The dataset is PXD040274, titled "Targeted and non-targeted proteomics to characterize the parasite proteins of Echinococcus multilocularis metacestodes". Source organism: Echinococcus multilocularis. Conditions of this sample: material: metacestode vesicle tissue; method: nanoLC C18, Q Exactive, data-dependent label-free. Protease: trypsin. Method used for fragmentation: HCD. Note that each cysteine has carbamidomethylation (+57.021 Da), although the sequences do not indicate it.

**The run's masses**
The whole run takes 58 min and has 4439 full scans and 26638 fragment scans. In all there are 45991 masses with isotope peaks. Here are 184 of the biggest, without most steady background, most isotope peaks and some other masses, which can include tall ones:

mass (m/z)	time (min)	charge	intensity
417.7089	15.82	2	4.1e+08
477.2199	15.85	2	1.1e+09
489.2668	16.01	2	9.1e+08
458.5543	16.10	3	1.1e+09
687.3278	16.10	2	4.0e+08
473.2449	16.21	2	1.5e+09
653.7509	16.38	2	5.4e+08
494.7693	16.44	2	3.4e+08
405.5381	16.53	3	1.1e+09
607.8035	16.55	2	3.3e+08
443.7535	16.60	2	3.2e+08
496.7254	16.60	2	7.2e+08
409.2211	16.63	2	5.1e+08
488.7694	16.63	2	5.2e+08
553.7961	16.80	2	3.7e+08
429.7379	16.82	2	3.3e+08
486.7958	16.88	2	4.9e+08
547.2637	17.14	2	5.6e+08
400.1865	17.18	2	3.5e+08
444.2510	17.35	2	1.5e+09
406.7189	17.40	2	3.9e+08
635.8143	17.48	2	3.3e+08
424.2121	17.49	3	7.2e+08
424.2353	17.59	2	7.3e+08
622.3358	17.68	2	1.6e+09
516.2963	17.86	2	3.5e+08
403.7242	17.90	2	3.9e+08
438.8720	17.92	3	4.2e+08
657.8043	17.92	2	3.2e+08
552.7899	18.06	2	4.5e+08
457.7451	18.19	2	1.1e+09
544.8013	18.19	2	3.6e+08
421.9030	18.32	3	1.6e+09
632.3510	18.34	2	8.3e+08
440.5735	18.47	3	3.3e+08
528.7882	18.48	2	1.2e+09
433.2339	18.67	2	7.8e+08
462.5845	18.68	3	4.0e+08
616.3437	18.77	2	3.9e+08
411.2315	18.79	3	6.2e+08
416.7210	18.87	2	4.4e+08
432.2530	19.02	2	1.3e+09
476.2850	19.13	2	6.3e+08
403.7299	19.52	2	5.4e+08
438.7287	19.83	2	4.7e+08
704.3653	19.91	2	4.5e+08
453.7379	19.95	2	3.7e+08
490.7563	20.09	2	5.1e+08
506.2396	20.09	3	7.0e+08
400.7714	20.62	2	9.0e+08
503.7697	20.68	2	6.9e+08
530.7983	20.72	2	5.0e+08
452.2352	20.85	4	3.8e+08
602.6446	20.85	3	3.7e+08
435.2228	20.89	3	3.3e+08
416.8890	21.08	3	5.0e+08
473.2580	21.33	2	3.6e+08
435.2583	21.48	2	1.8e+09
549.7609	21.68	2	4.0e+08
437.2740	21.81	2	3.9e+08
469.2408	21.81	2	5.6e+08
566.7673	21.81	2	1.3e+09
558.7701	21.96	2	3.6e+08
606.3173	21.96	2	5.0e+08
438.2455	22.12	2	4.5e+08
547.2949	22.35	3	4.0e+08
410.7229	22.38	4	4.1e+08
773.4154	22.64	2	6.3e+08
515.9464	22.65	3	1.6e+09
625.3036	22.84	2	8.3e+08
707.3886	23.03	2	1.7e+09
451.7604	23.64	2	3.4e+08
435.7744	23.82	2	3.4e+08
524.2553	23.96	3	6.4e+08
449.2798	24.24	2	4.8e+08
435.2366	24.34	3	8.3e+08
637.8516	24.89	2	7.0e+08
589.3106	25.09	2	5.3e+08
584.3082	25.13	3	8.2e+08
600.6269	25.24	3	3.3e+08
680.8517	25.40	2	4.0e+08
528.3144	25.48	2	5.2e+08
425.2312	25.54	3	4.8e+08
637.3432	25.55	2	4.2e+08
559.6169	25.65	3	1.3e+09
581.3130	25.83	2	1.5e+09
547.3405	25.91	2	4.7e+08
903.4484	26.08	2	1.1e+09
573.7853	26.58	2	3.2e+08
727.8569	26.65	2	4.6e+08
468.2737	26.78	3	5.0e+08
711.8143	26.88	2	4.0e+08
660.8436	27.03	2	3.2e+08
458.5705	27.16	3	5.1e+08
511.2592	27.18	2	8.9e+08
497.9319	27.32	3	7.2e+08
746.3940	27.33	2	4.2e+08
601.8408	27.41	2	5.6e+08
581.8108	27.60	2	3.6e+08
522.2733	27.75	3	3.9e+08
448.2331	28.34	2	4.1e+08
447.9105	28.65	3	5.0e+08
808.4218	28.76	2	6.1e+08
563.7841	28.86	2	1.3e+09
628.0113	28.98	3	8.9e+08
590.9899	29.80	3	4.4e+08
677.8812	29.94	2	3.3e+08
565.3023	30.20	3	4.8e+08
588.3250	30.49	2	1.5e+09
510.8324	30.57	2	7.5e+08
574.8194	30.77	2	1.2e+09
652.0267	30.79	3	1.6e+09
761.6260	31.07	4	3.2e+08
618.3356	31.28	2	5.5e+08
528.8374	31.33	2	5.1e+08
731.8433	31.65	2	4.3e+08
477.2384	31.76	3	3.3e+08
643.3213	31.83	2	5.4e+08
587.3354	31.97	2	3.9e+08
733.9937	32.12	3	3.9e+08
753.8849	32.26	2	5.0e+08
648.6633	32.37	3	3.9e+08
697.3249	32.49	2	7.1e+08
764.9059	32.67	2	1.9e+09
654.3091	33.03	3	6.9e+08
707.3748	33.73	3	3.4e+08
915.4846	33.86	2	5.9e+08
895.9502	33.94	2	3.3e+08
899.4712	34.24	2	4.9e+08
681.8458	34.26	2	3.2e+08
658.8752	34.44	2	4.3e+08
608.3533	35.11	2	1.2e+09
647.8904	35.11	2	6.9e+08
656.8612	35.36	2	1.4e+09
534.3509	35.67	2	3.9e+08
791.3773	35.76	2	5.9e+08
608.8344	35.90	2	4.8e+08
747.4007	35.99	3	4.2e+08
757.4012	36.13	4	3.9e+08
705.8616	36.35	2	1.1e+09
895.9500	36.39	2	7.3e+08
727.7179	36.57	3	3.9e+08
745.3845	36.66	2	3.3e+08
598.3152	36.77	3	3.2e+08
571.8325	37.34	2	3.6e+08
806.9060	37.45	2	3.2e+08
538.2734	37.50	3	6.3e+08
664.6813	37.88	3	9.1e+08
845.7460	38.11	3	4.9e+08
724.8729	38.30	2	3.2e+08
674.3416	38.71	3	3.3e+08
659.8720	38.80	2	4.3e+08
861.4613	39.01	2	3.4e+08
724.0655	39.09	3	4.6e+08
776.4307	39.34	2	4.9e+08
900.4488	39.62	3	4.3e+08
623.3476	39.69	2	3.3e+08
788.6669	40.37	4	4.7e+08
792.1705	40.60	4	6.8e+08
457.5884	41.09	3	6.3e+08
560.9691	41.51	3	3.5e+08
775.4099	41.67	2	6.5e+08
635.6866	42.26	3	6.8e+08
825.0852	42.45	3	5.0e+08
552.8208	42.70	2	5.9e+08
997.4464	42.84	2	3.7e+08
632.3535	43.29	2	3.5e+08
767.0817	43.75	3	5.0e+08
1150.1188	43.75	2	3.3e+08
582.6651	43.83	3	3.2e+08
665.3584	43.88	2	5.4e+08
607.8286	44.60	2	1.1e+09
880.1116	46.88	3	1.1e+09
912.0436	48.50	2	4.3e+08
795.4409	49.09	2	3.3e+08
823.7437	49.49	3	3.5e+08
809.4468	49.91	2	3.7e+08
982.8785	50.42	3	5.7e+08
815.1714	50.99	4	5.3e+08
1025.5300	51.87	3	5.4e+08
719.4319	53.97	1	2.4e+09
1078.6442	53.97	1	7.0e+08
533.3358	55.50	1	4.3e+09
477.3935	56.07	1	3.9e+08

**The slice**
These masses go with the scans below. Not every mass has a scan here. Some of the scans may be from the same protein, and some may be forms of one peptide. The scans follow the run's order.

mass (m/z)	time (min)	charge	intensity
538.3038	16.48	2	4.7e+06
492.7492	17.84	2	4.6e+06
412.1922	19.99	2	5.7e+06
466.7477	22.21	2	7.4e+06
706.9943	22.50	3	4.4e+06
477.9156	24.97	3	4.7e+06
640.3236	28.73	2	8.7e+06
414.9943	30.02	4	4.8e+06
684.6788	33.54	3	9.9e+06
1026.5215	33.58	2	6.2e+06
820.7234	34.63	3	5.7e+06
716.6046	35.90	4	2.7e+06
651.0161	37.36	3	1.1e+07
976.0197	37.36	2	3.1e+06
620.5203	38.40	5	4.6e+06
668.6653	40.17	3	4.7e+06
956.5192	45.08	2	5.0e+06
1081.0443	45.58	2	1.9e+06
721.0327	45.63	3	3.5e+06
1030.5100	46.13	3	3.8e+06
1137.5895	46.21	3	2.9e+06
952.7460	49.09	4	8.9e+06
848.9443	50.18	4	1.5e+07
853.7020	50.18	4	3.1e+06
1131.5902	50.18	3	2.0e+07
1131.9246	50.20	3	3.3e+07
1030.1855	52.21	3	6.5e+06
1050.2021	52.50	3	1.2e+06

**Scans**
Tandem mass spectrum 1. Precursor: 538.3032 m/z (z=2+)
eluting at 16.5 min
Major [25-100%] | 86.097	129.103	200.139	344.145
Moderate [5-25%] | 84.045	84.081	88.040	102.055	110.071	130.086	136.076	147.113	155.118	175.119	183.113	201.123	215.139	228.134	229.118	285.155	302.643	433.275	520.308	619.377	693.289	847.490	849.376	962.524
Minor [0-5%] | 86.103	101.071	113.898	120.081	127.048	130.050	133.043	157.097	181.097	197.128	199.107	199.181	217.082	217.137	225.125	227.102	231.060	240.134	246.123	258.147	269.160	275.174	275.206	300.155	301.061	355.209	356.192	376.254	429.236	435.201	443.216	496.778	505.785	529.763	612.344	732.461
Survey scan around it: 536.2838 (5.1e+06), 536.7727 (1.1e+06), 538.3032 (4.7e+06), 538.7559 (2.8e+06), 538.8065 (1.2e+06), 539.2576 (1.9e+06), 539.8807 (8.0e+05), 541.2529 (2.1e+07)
Leading candidate: IDDIVSGTKK
Chance of being right: 99%
Source protein: T-complex protein 1 subunit gamma (EmuJ_000872100, A0A068YCU0)
Peak identities: immonium K-NH3 (84.081), immonium L/I (86.097), immonium D (88.040), y1-H2O (129.103), y1-NH3 (130.086), y1 (147.113), a2 (201.123), b2 (229.118), internal DD (231.060), y2 (275.206), b3 (344.145), y3 (376.254), y4 (433.275), internal DDIV (443.216), y5 (520.308), y6 (619.377), y7 (732.461), y8 (847.490)
Further peaks fit a co-eluting peptide: NLGVEECQK, charge 2, m/z 538.76; its peaks: b2 (228.134), b3 (285.155), y3 (435.201), y5 (693.289), y7 (849.376)

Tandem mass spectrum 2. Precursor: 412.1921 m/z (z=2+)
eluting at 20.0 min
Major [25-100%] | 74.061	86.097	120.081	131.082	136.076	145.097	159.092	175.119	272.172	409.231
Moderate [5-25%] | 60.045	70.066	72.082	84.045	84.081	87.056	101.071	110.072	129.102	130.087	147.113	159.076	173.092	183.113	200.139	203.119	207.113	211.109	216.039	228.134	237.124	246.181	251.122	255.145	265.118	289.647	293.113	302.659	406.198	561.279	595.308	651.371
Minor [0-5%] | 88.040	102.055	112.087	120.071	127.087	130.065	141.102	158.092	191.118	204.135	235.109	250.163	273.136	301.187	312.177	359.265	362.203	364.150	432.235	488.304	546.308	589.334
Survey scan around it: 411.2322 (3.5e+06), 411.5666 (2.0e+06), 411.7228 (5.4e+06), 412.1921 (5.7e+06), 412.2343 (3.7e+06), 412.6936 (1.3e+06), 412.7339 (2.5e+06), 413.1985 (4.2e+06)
Leading candidate: SAFMDPR
Chance of being right: 90%
Source protein: T-complex protein 1 subunit gamma (EmuJ_000872100, A0A068YCU0)
Peak identities: a1 (60.045), immonium P (70.066), immonium D (88.040), immonium R-NH3 (112.087), immonium F (120.081), a2 (131.082), y1-NH3 (158.092), b2 (159.076), y1 (175.119), y2-NH3 (255.145), y2 (272.172)

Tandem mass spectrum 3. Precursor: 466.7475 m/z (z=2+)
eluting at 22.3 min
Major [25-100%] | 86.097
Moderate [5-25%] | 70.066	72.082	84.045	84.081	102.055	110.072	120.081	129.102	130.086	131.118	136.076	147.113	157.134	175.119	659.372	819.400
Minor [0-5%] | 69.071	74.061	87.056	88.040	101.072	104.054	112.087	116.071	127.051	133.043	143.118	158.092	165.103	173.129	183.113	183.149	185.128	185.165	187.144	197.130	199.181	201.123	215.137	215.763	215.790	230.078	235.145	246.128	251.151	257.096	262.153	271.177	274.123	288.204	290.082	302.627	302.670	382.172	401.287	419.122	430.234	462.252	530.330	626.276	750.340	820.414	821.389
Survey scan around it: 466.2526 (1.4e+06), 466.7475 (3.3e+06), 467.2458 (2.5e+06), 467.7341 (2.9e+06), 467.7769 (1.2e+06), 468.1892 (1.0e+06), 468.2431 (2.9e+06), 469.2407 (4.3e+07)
Leading candidate: ICEEIIR
Chance of being right: 99%
Source protein: T-complex protein 1 subunit gamma (EmuJ_000872100, A0A068YCU0)
Peak identities: immonium E-H2O (84.045), immonium L/I (86.097), immonium E (102.055), immonium R-NH3 (112.087), immonium C(cam) (133.043), y1-NH3 (158.092), y1 (175.119), a2 (246.128), y2-NH3 (271.177), b2 (274.123), y2 (288.204), y3 (401.287), internal CEE (419.122), y4 (530.330), y5 (659.372), y6 (819.400)

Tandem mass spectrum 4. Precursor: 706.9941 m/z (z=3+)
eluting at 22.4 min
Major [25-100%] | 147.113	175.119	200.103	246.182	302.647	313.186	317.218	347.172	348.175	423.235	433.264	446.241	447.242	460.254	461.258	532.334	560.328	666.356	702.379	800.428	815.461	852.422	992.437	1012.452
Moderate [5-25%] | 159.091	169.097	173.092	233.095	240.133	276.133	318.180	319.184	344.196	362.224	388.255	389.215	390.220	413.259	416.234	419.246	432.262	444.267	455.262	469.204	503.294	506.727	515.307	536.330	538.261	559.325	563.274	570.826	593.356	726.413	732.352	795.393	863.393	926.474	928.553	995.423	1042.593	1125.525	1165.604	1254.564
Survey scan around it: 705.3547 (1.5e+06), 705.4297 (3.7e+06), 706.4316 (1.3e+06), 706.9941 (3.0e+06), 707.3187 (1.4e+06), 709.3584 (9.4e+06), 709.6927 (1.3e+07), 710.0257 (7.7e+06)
Leading candidate: KGESQTTMEICGEKDFTR via the M+2 peak
Chance of being right: 99%
Source protein: T-complex protein 1 subunit gamma (EmuJ_000872100, A0A068YCU0)
Peak identities: b2-NH3 (169.097), y1 (175.119), y3 (423.235), y8^2 (506.727), y4 (538.261), y9^2 (563.274), y5 (666.356), b7 (732.352), y6 (795.393), y7 (852.422), b8 (863.393), b9 (992.437), y8-NH3 (995.423), y8 (1012.452), y9 (1125.525)

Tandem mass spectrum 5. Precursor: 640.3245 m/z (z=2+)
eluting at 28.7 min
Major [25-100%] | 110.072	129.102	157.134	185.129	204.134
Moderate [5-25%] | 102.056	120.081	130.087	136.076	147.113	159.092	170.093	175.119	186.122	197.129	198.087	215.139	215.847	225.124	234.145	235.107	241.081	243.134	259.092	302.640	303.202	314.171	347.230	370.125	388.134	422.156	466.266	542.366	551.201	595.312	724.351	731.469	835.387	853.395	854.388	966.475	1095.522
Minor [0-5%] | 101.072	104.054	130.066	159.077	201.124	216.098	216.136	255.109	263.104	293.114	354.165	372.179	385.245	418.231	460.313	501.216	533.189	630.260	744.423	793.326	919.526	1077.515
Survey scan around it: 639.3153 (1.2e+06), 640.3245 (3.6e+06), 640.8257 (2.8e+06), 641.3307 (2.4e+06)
Leading candidate: ALEIEEEYVGK
Chance of being right: 99%
Source protein: T-complex protein 1 subunit gamma (EmuJ_000872100, A0A068YCU0)
Peak identities: immonium E (102.056), y1-H2O (129.102), y1-NH3 (130.087), immonium Y (136.076), y1 (147.113), a2 (157.134), b2 (185.129), y2-H2O (186.122), y2 (204.134), internal LE-CO (215.139), internal LE-H2O (225.124), internal EE-H2O (241.081), internal LE (243.134), internal EE (259.092), internal EY (293.114), y3 (303.202), b3 (314.171), y6-NH3^2 (354.165), internal EEE-H2O (370.125), internal EIE (372.179), internal EEE (388.134), internal EEY (422.156), y4 (466.266), internal EIEE (501.216), internal EEEY (551.201), y5 (595.312), y6 (724.351), y7-H2O (835.387), y7 (853.395), y8 (966.475), y9-H2O (1077.515), y9 (1095.522)

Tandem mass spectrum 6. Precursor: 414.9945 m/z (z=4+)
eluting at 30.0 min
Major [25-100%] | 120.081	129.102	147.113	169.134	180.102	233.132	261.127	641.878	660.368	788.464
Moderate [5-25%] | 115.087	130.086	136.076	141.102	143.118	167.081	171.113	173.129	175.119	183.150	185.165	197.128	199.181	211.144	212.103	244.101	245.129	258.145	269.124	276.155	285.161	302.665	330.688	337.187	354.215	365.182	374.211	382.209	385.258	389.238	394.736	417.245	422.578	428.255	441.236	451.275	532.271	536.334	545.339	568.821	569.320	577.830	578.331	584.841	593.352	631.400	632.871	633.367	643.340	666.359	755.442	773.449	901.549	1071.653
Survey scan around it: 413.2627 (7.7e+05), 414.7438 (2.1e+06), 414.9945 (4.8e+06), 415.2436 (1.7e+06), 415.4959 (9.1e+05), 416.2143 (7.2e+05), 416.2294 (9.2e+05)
Leading candidate: LM(+15.99)IPNGLIKDRIEK via the M+1 peak
Chance of being right: 90%
Source protein: Hypoxanthine phosphoribosyltransferase (EmuJ_000758800, A0A068YCV1)
Peak identities: y1-H2O (129.102), y1-NH3 (130.086), internal GL-CO (143.118), y1 (147.113), internal GL (171.113), internal IP-CO (183.150), b2-CH4SO (197.128), internal IP (211.144), internal PN (212.103), a2 (233.132), y2-H2O (258.145), b2 (261.127), internal PNG (269.124), y2 (276.155), y5^2 (330.688), b3 (374.211), internal IPNG (382.209), y3 (389.238), y6^2 (394.736), y11^3 (428.255), y7^2 (451.275), y9^2 (536.334), y4 (545.339), b6-CH4SO (578.331), y10-NH3^2 (584.841), y10^2 (593.352), y11-H2O^2 (632.871), y11-NH3^2 (633.367), y11^2 (641.878), y5-NH3 (643.340), y5 (660.368), y6 (788.464), y7 (901.549), y9 (1071.653)

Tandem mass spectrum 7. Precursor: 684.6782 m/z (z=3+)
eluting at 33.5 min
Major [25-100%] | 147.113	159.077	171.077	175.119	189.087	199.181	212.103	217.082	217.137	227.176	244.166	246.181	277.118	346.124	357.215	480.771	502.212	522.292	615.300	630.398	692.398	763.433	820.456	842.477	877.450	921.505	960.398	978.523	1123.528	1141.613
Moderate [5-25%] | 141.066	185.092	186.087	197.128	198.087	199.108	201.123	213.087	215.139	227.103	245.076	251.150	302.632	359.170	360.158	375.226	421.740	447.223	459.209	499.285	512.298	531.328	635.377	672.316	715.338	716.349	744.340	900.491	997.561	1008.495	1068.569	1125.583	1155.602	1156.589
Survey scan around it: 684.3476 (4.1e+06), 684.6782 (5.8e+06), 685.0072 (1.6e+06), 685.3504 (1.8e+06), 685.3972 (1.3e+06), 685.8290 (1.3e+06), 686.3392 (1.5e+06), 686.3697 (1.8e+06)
Leading candidate: TDEIKEEDIGTGAGLFEVK via the M+1 peak
Chance of being right: 99%
Source protein: T-complex protein 1 subunit gamma (EmuJ_000872100, A0A068YCU0)
Peak identities: internal GT-H2O (141.066), y1 (147.113), internal GT (159.077), internal GAG (186.087), a2 (189.087), b2 (217.082), internal DE (245.076), y2 (246.181), internal FE (277.118), b3 (346.124), y3-H2O (357.215), y3 (375.226), internal GLFE (447.223), b4 (459.209), internal KEED (502.212), y4 (522.292), y5 (635.377), y6 (692.398), b6 (716.349), y7 (763.433), y8 (820.456), y9 (921.505), y10 (978.523)

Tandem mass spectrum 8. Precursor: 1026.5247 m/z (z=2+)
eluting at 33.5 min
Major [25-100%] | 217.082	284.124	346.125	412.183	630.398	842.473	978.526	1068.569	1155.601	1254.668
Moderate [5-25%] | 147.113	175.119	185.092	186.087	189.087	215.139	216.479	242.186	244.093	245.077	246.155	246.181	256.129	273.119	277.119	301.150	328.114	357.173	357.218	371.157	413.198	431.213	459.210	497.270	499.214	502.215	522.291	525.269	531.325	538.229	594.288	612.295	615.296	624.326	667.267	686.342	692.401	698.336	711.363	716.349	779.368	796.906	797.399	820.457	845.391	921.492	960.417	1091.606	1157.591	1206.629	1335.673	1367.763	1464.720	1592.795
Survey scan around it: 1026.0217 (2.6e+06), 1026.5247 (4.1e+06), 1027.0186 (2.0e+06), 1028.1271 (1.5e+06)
Leading candidate: TDEIKEEDIGTGAGLFEVK via the M+1 peak
Chance of being right: 90%
Source protein: T-complex protein 1 subunit gamma (EmuJ_000872100, A0A068YCU0)
Peak identities: y1 (147.113), internal GAG (186.087), a2 (189.087), b2 (217.082), y2 (246.181), b3-H2O (328.114), b3 (346.125), y3-H2O (357.218), a4 (431.213), b4 (459.210), internal KEED (502.215), y4 (522.291), y6 (692.401), b6-H2O (698.336), b6 (716.349), y15^2 (796.906), y8 (820.457), b7 (845.391), y9 (921.492), b8 (960.417), y10 (978.526), y11 (1091.606), y12 (1206.629), y13 (1335.673), y14 (1464.720), y15 (1592.795)

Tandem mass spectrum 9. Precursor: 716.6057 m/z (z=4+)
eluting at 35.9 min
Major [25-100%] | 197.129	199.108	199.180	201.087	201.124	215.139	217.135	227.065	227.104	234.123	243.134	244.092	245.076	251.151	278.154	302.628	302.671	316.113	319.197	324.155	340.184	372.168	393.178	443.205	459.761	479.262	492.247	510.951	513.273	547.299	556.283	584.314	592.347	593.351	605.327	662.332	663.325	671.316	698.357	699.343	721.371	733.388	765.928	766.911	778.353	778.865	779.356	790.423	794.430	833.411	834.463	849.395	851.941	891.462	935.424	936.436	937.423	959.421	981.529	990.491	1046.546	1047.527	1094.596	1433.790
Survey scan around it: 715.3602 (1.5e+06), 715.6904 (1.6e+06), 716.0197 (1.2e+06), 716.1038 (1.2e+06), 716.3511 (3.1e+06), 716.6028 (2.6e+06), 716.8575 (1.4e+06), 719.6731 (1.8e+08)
Leading candidate: AYHAIDPAKNWTMGINGETGQLVDMK via the M+3 peak
Chance of being right: 85%
Also possible: AYHAIDPAKNWTMGIN(+0.98)GETGQLVDMK via the M+2 peak - 10%
The 1 Da shift has two readings: isotope or deamidation.
Source protein: T-complex protein 1 subunit gamma (EmuJ_000872100, A0A068YCU0)
Peak identities under the best match: y2 (278.154), b3 (372.168), y3 (393.178), b4 (443.205), y4 (492.247), b5 (556.283), y5 (605.327), b6 (671.316), y19^3 (698.357), y6 (733.388), b14^2 (778.865), y7 (790.423), y8 (891.462)

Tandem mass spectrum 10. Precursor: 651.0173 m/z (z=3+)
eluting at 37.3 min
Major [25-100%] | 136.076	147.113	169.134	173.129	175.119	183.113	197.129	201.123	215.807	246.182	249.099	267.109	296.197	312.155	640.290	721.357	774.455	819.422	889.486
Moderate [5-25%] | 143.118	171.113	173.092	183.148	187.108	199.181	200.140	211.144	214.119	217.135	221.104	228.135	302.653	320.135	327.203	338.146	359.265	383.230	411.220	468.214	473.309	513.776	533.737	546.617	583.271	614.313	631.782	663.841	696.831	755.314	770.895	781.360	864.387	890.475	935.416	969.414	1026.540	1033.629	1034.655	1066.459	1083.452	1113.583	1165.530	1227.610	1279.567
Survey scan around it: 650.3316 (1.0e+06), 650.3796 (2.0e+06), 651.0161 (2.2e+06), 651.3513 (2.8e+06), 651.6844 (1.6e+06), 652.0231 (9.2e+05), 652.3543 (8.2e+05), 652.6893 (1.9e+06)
Leading candidate: LSIPVDVNSHDAMVNLVK
Chance of being right: 99%
Source protein: T-complex protein 1 subunit gamma (EmuJ_000872100, A0A068YCU0)
Peak identities: y1 (147.113), a2 (173.129), b2-H2O (183.113), b2 (201.123), y2 (246.182), b3-H2O (296.197), internal PVD (312.155), internal VNL (327.203), y3 (359.265), y4 (473.309), y9^2 (513.776), y15^3 (546.617), y11^2 (614.313), y12^2 (663.841), y13^2 (721.357), y14^2 (770.895), y7 (774.455), y15^2 (819.422), y8 (889.486), y9 (1026.540), y10 (1113.583), y11 (1227.610)

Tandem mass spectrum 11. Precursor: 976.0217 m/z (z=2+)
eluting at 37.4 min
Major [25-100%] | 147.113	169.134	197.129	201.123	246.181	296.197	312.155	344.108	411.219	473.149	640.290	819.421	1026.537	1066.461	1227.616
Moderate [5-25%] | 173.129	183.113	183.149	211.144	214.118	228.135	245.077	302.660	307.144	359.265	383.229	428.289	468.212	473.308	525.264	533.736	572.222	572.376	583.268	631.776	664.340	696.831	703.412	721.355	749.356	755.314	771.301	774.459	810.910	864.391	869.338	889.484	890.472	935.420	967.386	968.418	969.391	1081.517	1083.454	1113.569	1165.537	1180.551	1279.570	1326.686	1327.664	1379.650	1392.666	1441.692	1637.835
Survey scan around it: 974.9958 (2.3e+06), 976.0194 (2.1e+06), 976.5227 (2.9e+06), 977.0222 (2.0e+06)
Same neutral mass as scan 10, in a different charge state and at about the same time. The peaks in common include that scan's y4, y7, y8, y9, y10, y11, y13^2 and y15^2.
Leading candidate: LSIPVDVNSHDAMVNLVK
Chance of being right: 99%
Source protein: T-complex protein 1 subunit gamma (EmuJ_000872100, A0A068YCU0)
Peak identities: y1 (147.113), internal PV-CO (169.134), a2 (173.129), b2-H2O (183.113), internal IP-CO (183.149), internal PV (197.129), b2 (201.123), internal IP (211.144), internal VN (214.118), internal NL (228.135), y2 (246.181), b3-H2O (296.197), internal PVD (312.155), y3 (359.265), y4 (473.308), internal PVDVN (525.264), y5 (572.376), y6 (703.412), y13^2 (721.355), y7 (774.459), y15-NH3^2 (810.910), y15^2 (819.421), y8 (889.484), y9 (1026.537), y10 (1113.569), y11 (1227.616), y12 (1326.686), b13 (1379.650), y13 (1441.692), y15 (1637.835)

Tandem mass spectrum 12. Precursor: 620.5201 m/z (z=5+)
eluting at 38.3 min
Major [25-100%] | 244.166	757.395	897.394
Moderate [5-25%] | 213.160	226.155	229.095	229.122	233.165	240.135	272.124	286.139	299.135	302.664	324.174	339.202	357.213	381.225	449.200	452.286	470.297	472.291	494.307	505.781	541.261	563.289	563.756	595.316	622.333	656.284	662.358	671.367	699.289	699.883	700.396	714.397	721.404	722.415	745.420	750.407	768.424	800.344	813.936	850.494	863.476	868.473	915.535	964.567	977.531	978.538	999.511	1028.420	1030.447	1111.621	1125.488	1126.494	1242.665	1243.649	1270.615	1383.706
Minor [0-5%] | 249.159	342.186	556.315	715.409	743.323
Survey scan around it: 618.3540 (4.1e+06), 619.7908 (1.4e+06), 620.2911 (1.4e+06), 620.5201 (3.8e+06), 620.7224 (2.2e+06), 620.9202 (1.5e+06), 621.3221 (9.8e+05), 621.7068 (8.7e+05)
Leading candidate: VEKIPGGSIEDSCVLDGVMFNKDILHPK via the M+1 peak
Chance of being right: 99%
Source protein: T-complex protein 1 subunit gamma (EmuJ_000872100, A0A068YCU0)
Peak identities: y2-H2O (226.155), b2 (229.122), y2 (244.166), internal DGV (272.124), internal LDG (286.139), internal PGGS (299.135), b3-H2O (339.202), b3 (357.213), y3 (381.225), b4-H2O (452.286), b4 (470.297), y4 (494.307), b10^2 (505.781), internal PGGSIE (541.261), y9^2 (556.315), b11^2 (563.289), y11-H2O^2 (662.358), y11^2 (671.367), y12^2 (699.883), y6 (722.415), b8-H2O (750.407), y13^2 (757.395), b8 (768.424), y14^2 (813.936), y15^2 (863.476), y8 (964.567), y9 (1111.621), y10 (1242.665)

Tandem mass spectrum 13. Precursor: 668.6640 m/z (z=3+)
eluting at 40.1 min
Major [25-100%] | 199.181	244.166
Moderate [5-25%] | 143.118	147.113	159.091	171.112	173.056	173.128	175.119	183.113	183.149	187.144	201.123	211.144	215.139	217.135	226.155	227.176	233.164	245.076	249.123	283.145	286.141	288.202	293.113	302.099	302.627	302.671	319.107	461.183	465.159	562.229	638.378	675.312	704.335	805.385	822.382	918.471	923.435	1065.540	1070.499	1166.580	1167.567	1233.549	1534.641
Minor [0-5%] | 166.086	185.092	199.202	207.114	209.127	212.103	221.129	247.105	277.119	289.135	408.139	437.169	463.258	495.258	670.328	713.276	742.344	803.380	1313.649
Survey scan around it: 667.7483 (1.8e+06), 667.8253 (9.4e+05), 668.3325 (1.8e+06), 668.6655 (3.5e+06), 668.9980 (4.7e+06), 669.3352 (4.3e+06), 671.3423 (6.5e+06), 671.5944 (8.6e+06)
Leading candidate: LIGDEYFTFITGCKDPK
Chance of being right: 99%
Source protein: T-complex protein 1 subunit gamma (EmuJ_000872100, A0A068YCU0)
Peak identities: internal IG-CO (143.118), y1 (147.113), internal IG (171.112), internal GD (173.056), internal IT-CO (187.144), a2 (199.181), internal IT (215.139), internal FT-CO (221.129), y2-H2O (226.155), b2 (227.176), y2 (244.166), internal DE (245.076), internal FT (249.123), internal IGD (286.141), internal CK (289.135), internal EY (293.113), internal GDE (302.099), internal TGC (319.107), internal DEY (408.139), internal GCKD (461.183), internal GDEY (465.159), y6 (704.335), y13^2 (803.380), y7 (805.385), y8 (918.471), y9 (1065.540), y10 (1166.580), y11 (1313.649)

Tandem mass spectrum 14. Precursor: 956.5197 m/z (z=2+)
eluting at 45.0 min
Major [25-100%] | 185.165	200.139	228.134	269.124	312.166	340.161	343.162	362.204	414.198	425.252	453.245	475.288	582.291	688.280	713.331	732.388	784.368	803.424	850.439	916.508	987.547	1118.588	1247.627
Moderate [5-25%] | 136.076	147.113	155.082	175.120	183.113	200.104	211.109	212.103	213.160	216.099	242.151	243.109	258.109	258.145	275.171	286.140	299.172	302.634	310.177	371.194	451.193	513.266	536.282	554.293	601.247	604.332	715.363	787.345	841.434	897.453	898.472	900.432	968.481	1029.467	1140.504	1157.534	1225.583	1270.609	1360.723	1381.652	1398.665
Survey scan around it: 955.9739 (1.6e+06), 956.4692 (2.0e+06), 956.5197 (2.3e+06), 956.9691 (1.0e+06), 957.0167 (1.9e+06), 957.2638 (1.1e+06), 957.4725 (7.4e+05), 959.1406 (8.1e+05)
Leading candidate: LVPGGGALEMALAQELSQK
Chance of being right: 90%
Source protein: T-complex protein 1 subunit gamma (EmuJ_000872100, A0A068YCU0)
Peak identities: y1 (147.113), a2 (185.165), internal PGG (212.103), b2 (213.160), internal GAL (242.151), internal GGGA (243.109), y2-NH3 (258.145), internal PGGG (269.124), y2 (275.171), internal GGAL (299.172), internal PGGGA (340.161), y3 (362.204), internal QEL (371.194), internal PGGGAL (453.245), y4 (475.288), y5 (604.332), y6-NH3 (715.363), y6 (732.388), y7 (803.424), y17-H2O^2 (841.434), y17^2 (850.439), y8 (916.508), y9 (987.547), y10 (1118.588), y11 (1247.627), y12 (1360.723)

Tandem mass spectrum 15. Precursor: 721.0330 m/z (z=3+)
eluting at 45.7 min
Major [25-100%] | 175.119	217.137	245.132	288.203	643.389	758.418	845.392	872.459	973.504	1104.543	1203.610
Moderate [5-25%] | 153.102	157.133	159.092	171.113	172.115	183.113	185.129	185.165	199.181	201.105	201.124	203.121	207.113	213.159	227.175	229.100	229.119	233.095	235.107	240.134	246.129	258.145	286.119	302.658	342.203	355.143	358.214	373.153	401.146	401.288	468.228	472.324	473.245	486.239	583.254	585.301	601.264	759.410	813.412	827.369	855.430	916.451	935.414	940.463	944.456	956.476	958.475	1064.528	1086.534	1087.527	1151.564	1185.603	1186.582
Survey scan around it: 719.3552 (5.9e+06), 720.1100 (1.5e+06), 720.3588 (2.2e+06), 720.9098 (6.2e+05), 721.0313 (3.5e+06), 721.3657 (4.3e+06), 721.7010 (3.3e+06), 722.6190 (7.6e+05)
Leading candidate: MLLDPMGSIVMTNDGNAILR
Chance of being right: 99%
Source protein: T-complex protein 1 subunit gamma (EmuJ_000872100, A0A068YCU0)
Peak identities: internal AI-CO (157.133), y1 (175.119), internal SI-H2O (183.113), internal AI (185.129), internal IV-CO (185.165), internal LL-CO (199.181), internal PM-CO (201.105), internal SI (201.124), internal IV (213.159), a2 (217.137), internal LL (227.175), internal PM (229.100), internal LD (229.119), internal MT (233.095), internal GSI-H2O (240.134), b2 (245.132), internal GSI (258.145), internal PMG (286.119), y2 (288.203), internal LLD (342.203), b3 (358.214), internal PMGS (373.153), internal DPMG (401.146), y3 (401.288), y4 (472.324), b4 (473.245), internal PMGSI (486.239), y6 (643.389), y7 (758.418), b8-H2O (827.369), b8 (845.392), y8-NH3 (855.430), y8 (872.459), b9-H2O (940.463), y9-NH3 (956.476), b9 (958.475), y9 (973.504), y10-H2O (1086.534), y10-NH3 (1087.527), y10 (1104.543), y11-H2O (1185.603), y11-NH3 (1186.582), y11 (1203.610)

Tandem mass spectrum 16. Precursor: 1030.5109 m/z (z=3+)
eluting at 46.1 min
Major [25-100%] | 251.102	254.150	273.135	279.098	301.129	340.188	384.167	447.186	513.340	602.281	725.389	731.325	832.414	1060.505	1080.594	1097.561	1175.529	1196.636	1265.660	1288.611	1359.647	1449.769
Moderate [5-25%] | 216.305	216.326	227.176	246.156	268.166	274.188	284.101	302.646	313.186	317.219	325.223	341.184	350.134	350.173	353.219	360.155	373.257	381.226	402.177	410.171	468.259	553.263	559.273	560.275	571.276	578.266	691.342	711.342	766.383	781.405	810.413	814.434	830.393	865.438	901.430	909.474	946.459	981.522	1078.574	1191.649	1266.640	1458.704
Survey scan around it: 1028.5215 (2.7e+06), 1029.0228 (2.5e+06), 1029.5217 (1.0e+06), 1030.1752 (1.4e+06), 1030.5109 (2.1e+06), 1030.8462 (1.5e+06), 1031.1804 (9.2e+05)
Leading candidate: NWTMGIN(+0.98)GETGQLVDMKELGVWDPVAVK via the M+1 peak
Chance of being right: 55%
Source protein: T-complex protein 1 subunit gamma (EmuJ_000872100, A0A068YCU0), if the peptide is right
Peak identities: a2 (273.135), b2-NH3 (284.101), b2 (301.129), y3 (317.219), b3-H2O (384.167), b3 (402.177), y5 (513.340)

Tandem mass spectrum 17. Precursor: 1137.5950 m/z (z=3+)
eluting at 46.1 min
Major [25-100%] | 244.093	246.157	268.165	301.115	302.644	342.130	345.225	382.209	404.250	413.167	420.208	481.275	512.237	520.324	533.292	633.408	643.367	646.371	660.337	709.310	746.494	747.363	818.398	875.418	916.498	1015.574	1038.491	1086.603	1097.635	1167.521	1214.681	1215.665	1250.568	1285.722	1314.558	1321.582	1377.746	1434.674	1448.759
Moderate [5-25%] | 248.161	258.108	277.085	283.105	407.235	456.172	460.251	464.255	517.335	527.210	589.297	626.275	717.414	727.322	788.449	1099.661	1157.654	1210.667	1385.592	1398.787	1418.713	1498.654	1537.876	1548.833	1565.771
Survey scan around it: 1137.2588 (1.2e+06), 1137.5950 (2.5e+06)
Leading candidate: ILGVHLLGPQAGELINEGVLAM(+15.99)EYGASAEDVAR via the M+2 peak
Chance of being right: 95%
Source protein: Dihydrolipoyl dehydrogenase (EmuJ_000870200, A0A068Y997)
Peak identities: y2 (246.157), internal AGE (258.108), internal LGP (268.165), internal NEG-H2O (283.105), internal NEG (301.115), y3 (345.225), y4 (460.251), b5 (520.324), y5 (589.297), b6 (633.408), b13^2 (643.367), y6 (660.337), b7 (746.494), y7 (747.363), y8 (818.398), y9 (875.418), y10 (1038.491), b11 (1099.661), y11 (1167.521), y12-CH4SO (1250.568), b13 (1285.722), y12 (1314.558), y13 (1385.592), b14 (1398.787)

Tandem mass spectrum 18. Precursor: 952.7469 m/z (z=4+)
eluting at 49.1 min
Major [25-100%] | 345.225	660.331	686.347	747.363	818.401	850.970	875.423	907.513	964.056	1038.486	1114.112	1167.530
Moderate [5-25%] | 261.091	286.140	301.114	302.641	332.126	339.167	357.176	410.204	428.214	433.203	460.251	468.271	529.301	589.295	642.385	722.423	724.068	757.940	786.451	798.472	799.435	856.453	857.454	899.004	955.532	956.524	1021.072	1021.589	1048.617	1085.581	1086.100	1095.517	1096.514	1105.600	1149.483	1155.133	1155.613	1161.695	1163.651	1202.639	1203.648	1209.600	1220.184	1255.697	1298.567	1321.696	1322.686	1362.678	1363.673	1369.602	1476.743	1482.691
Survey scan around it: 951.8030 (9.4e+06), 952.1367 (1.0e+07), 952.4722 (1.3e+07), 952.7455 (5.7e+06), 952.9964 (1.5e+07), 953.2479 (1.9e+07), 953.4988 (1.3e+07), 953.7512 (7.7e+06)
Leading candidate: ATDKILGVHLLGPQAGELINEGVLAMEYGASAEDVAR
Chance of being right: 99%
Source protein: Dihydrolipoyl dehydrogenase (EmuJ_000870200, A0A068Y997)
Peak identities: internal ME (261.091), internal EGV (286.140), internal NEG (301.114), internal AME (332.126), internal INE-H2O (339.167), y3 (345.225), internal INE (357.176), y4 (460.251), b9^2 (468.271), b5 (529.301), y5 (589.295), b6 (642.385), y6 (660.331), b14^2 (722.423), b21^3 (724.068), y7 (747.363), b15^2 (757.940), b16^2 (786.451), b8 (798.472), y8 (818.401), b17^2 (850.970), y9 (875.423), b18-NH3^2 (899.004), b18^2 (907.513), b19^2 (964.056), b20^2 (1021.072), y10 (1038.486), b10 (1048.617), b22-NH3^2 (1105.600), b22^2 (1114.112), b23-NH3^2 (1155.133), b11 (1161.695), b23^2 (1163.651), y11 (1167.530), b24^2 (1220.184), b25^2 (1255.697), y12 (1298.567), y13 (1369.602), y14 (1482.691)
Further peaks fit a co-eluting peptide: VFEDRDVSFLIGDFEEVGLPEGLDR, charge 3, m/z 951.80; its peaks: y6 (686.347), y7 (799.435), y8 (856.453), b9 (1095.517)

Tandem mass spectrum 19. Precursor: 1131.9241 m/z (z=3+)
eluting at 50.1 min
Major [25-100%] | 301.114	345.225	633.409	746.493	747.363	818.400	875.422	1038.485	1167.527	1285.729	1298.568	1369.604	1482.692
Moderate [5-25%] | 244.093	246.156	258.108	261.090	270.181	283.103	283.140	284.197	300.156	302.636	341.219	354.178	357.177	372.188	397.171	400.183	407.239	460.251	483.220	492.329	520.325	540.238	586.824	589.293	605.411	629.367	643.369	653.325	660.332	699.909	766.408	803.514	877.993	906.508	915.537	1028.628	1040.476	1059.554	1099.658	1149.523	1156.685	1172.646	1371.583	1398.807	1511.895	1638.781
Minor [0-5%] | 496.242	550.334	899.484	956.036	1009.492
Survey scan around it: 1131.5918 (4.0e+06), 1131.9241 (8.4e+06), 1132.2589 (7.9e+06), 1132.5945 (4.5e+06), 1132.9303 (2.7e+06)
Leading candidate: ILGVHLLGPQAGELINEGVLAMEYGASAEDVAR via the M+1 peak
Chance of being right: 99%
Source protein: Dihydrolipoyl dehydrogenase (EmuJ_000870200, A0A068Y997)
Peak identities: internal NE (244.093), y2 (246.156), internal AGE (258.108), internal ME (261.090), internal LGV (270.181), internal NEG-H2O (283.103), internal GPQ (283.140), b3 (284.197), internal GEL (300.156), internal NEG (301.114), internal LIN (341.219), y3 (345.225), internal GPQA (354.178), internal INE (357.177), internal NEGV (400.183), internal LGVH (407.239), y4 (460.251), internal PQAGE (483.220), a5 (492.329), b5 (520.325), b11^2 (550.334), y5 (589.293), a6 (605.411), b6 (633.409), b13^2 (643.369), y6 (660.332), b14^2 (699.909), b7 (746.493), y7 (747.363), b8 (803.514), y8 (818.400), y9 (875.422), b17^2 (877.993), b18^2 (906.508), b19^2 (956.036), b10 (1028.628), y10 (1038.485), b11 (1099.658), y11-H2O (1149.523), b12 (1156.685), y11 (1167.527), b13 (1285.729), y12 (1298.568), y13 (1369.604), b14 (1398.807), y14 (1482.692), b15 (1511.895), y16 (1638.781)

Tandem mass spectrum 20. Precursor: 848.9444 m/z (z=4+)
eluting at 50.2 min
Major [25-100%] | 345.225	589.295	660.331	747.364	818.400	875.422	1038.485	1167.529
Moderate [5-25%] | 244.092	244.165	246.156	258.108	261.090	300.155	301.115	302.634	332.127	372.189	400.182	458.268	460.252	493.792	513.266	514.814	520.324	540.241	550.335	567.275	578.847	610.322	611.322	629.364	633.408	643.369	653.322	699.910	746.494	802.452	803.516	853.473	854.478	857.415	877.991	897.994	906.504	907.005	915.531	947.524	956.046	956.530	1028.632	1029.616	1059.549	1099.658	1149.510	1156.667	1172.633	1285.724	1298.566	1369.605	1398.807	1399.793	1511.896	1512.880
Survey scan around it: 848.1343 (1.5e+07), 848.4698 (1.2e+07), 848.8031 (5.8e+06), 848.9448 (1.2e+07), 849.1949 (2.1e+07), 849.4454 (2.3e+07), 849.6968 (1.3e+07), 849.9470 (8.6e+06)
Compared with scan 18, the neutral mass is about 415.21 Da lighter. Shared peaks include scan 18's y6, y7, y8, y9, y10, y11, y12 and y13. Moved by the same mass, divided by the ion's charge: scan 18's b10 to 633.408 (b6 here), b11 to 746.494 (b7 here), b14^2 to 514.814 (b10^2 here), b15^2 to 550.335 (b11^2 here), b16^2 to 578.847 (b12^2 here).
Leading candidate: ILGVHLLGPQAGELINEGVLAMEYGASAEDVAR
Chance of being right: 99%
Source protein: Dihydrolipoyl dehydrogenase (EmuJ_000870200, A0A068Y997)
Peak identities: internal NE (244.092), y2 (246.156), internal AGE (258.108), internal ME (261.090), internal GEL (300.155), internal NEG (301.115), internal AME (332.127), y3 (345.225), internal NEGV (400.182), y4 (460.252), b10^2 (514.814), b5 (520.324), b11^2 (550.335), b12^2 (578.847), y5 (589.295), b6 (633.408), b13^2 (643.369), y6 (660.331), b14^2 (699.910), b7 (746.494), y7 (747.364), b8 (803.516), y8 (818.400), y9-H2O (857.415), y9 (875.422), b17^2 (877.991), b18-NH3^2 (897.994), b18^2 (906.504), b18^2+i (907.005), b19-NH3^2 (947.524), b19^2 (956.046), b10 (1028.632), y10 (1038.485), b11 (1099.658), y11-H2O (1149.510), y11 (1167.529), b13 (1285.724), y12 (1298.566), y13 (1369.605), b14 (1398.807), b15 (1511.896)

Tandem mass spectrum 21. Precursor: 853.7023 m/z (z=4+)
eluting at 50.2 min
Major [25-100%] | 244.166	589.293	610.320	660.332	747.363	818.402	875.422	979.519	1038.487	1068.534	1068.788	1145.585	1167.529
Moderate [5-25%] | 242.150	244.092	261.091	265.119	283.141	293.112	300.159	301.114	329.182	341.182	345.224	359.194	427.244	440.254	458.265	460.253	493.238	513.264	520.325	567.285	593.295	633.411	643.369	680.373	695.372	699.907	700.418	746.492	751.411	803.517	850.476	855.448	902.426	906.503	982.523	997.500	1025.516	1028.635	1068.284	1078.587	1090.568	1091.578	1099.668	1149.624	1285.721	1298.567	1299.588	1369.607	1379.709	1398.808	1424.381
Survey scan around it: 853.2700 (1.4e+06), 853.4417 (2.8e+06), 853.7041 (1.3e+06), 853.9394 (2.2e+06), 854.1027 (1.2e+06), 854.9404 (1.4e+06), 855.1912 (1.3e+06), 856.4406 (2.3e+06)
Leading candidate: ILGVHLLGPQAGELINEGVLAM(+15.99)EYGASAEDVAR via the M+3 peak
Chance of being right: 90%
Source protein: Dihydrolipoyl dehydrogenase (EmuJ_000870200, A0A068Y997)
Peak identities: internal NE (244.092), internal EY-CO (265.119), internal GPQ (283.141), internal EY (293.112), internal NEG (301.114), y3 (345.224), y4 (460.253), b5 (520.325), y5 (589.293), b6 (633.411), b13^2 (643.369), y6 (660.332), b14^2 (699.907), b7 (746.492), y7 (747.363), b8 (803.517), y8 (818.402), y9 (875.422), b18^2 (906.503), b10 (1028.635), y10 (1038.487), b11 (1099.668), y11 (1167.529), b13 (1285.721), b14 (1398.808)

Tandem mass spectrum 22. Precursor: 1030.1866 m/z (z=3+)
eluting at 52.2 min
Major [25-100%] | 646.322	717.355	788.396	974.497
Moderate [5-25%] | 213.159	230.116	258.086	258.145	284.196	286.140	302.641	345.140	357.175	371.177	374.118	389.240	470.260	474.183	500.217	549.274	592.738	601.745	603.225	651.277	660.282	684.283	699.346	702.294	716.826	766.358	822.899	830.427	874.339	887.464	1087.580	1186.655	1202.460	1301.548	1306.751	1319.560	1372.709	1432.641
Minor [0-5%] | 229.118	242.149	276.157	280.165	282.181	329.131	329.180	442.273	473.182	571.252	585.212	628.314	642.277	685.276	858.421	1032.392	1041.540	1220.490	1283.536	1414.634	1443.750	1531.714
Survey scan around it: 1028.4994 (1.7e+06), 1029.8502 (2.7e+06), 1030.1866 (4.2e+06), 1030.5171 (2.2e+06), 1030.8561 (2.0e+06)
Leading candidate: TQDEEVGDGTTSVIVLAGEVLSVAAPCLEK via the M+1 peak
Chance of being right: 99%
Source protein: T-complex protein 1 subunit gamma (EmuJ_000872100, A0A068YCU0)
Peak identities: internal VI (213.159), internal EV (229.118), b2 (230.116), internal LAG (242.149), y2-H2O (258.145), y2 (276.157), internal VLA (284.196), internal EVG (286.140), internal SVAA (329.180), b3 (345.140), internal AGEV (357.175), internal PCL (371.177), internal DEE (374.118), y3 (389.240), b4 (474.183), internal PCLE (500.217), y4 (549.274), b5-H2O (585.212), b5 (603.225), y5-H2O (628.314), y5 (646.322), b6-H2O (684.283), y6-H2O (699.346), b6 (702.294), y6 (717.355), y7 (788.396), b8 (874.339), y8 (887.464), y9 (974.497), y10 (1087.580), y11 (1186.655), b12 (1220.490), b13-H2O (1301.548), b13 (1319.560), y13 (1372.709), b14-H2O (1414.634), b14 (1432.641), y14 (1443.750), b15 (1531.714)

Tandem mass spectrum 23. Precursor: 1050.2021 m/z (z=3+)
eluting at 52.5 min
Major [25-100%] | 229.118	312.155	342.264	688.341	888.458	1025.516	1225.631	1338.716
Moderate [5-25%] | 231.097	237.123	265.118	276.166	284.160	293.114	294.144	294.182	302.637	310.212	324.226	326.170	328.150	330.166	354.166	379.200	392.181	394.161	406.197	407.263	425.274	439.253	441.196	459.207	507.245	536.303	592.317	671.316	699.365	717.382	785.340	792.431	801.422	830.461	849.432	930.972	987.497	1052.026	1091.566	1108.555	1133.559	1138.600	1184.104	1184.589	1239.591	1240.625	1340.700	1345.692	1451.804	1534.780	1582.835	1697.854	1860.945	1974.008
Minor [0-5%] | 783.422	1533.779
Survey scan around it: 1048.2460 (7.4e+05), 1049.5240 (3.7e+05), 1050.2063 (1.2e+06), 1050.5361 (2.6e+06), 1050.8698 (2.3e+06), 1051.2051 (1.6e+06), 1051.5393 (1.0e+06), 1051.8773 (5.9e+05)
Leading candidate: DLTEPLLTYELYDMILSLHSLPWETR
Chance of being right: 99%
Source protein: Rho GTPase activating protein 1 (EmuJ_000425300, A0A068XXS7)
Peak identities: b2 (229.118), internal TE (231.097), internal TY-CO (237.123), internal TY (265.118), y2 (276.166), internal YE (293.114), b3-H2O (312.155), internal PLL (324.226), internal TEP (328.150), b3 (330.166), internal LYD (392.181), internal TYE (394.161), internal YEL (406.197), internal PLLT (425.274), b4-H2O (441.196), b4 (459.207), internal LTYE (507.245), y5-NH3 (671.316), y5 (688.341), internal PLLTYE (717.382), y6-H2O (783.422), y6 (801.422), y14^2 (849.432), y7 (888.458), y15^2 (930.972), y16^2 (987.497), y8 (1025.516), y17^2 (1052.026), y18^2 (1133.559), y9 (1138.600), y19^2 (1184.104), y10 (1225.631), y20^2 (1240.625), y11 (1338.716), y22^2 (1345.692), y12 (1451.804), y13 (1582.835), y14 (1697.854), y15 (1860.945), y16 (1974.008)

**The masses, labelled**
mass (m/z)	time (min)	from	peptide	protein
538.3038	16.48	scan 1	IDDIVSGTKK	T-complex protein 1 subunit gamma (A0A068YCU0)
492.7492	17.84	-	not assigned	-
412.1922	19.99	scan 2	SAFMDPR	T-complex protein 1 subunit gamma (A0A068YCU0)
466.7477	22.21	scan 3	ICEEIIR	T-complex protein 1 subunit gamma (A0A068YCU0)
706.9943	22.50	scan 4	KGESQTTMEICGEKDFTR via the M+2 peak	T-complex protein 1 subunit gamma (A0A068YCU0)
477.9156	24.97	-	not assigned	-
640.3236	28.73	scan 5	ALEIEEEYVGK	T-complex protein 1 subunit gamma (A0A068YCU0)
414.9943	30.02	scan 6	LM(+15.99)IPNGLIKDRIEK via the M+1 peak	Hypoxanthine phosphoribosyltransferase (A0A068YCV1)
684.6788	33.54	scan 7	TDEIKEEDIGTGAGLFEVK via the M+1 peak	T-complex protein 1 subunit gamma (A0A068YCU0)
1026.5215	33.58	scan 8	TDEIKEEDIGTGAGLFEVK via the M+1 peak	T-complex protein 1 subunit gamma (A0A068YCU0)
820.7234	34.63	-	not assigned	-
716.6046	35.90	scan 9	AYHAIDPAKNWTMGINGETGQLVDMK via the M+3 peak	T-complex protein 1 subunit gamma (A0A068YCU0)
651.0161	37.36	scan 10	LSIPVDVNSHDAMVNLVK	T-complex protein 1 subunit gamma (A0A068YCU0)
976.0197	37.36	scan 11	LSIPVDVNSHDAMVNLVK	T-complex protein 1 subunit gamma (A0A068YCU0)
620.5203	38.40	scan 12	VEKIPGGSIEDSCVLDGVMFNKDILHPK via the M+1 peak	T-complex protein 1 subunit gamma (A0A068YCU0)
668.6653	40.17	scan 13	LIGDEYFTFITGCKDPK	T-complex protein 1 subunit gamma (A0A068YCU0)
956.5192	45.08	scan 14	LVPGGGALEMALAQELSQK	T-complex protein 1 subunit gamma (A0A068YCU0)
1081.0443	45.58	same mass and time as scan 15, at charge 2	MLLDPMGSIVMTNDGNAILR	T-complex protein 1 subunit gamma (A0A068YCU0)
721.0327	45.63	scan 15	MLLDPMGSIVMTNDGNAILR	T-complex protein 1 subunit gamma (A0A068YCU0)
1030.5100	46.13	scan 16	NWTMGIN(+0.98)GETGQLVDMKELGVWDPVAVK via the M+1 peak (uncertain)	T-complex protein 1 subunit gamma (A0A068YCU0), if the peptide is right
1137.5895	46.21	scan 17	ILGVHLLGPQAGELINEGVLAM(+15.99)EYGASAEDVAR via the M+2 peak	Dihydrolipoyl dehydrogenase (A0A068Y997)
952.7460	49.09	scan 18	ATDKILGVHLLGPQAGELINEGVLAMEYGASAEDVAR	Dihydrolipoyl dehydrogenase (A0A068Y997)
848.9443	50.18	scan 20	ILGVHLLGPQAGELINEGVLAMEYGASAEDVAR	Dihydrolipoyl dehydrogenase (A0A068Y997)
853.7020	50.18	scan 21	ILGVHLLGPQAGELINEGVLAM(+15.99)EYGASAEDVAR via the M+3 peak	Dihydrolipoyl dehydrogenase (A0A068Y997)
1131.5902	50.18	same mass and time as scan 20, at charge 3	ILGVHLLGPQAGELINEGVLAMEYGASAEDVAR	Dihydrolipoyl dehydrogenase (A0A068Y997)
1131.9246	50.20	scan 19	ILGVHLLGPQAGELINEGVLAMEYGASAEDVAR via the M+1 peak	Dihydrolipoyl dehydrogenase (A0A068Y997)
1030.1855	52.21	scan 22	TQDEEVGDGTTSVIVLAGEVLSVAAPCLEK via the M+1 peak	T-complex protein 1 subunit gamma (A0A068YCU0)
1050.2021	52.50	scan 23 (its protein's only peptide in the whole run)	DLTEPLLTYELYDMILSLHSLPWETR	Rho GTPase activating protein 1 (A0A068XXS7) (rests on one peptide)

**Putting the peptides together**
- Scans 1, 2, 3, 4, 5, 7, 8, 9, 10, 11, 12, 13, 14, 15 and 22: 13 peptides of T-complex protein 1 subunit gamma (EmuJ_000872100, A0A068YCU0). These scans cover residues 48-67, 85-114, 140-157, 201-228, 249-284, 335-370, 400-425, 469-494 and 522-531 of its 539 residues. Scan 16 may belong here too.
- Scans 17, 18, 19, 20 and 21: 2 peptides of Dihydrolipoyl dehydrogenase (EmuJ_000870200, A0A068Y997). These scans cover residues 431-467 of its 494 residues.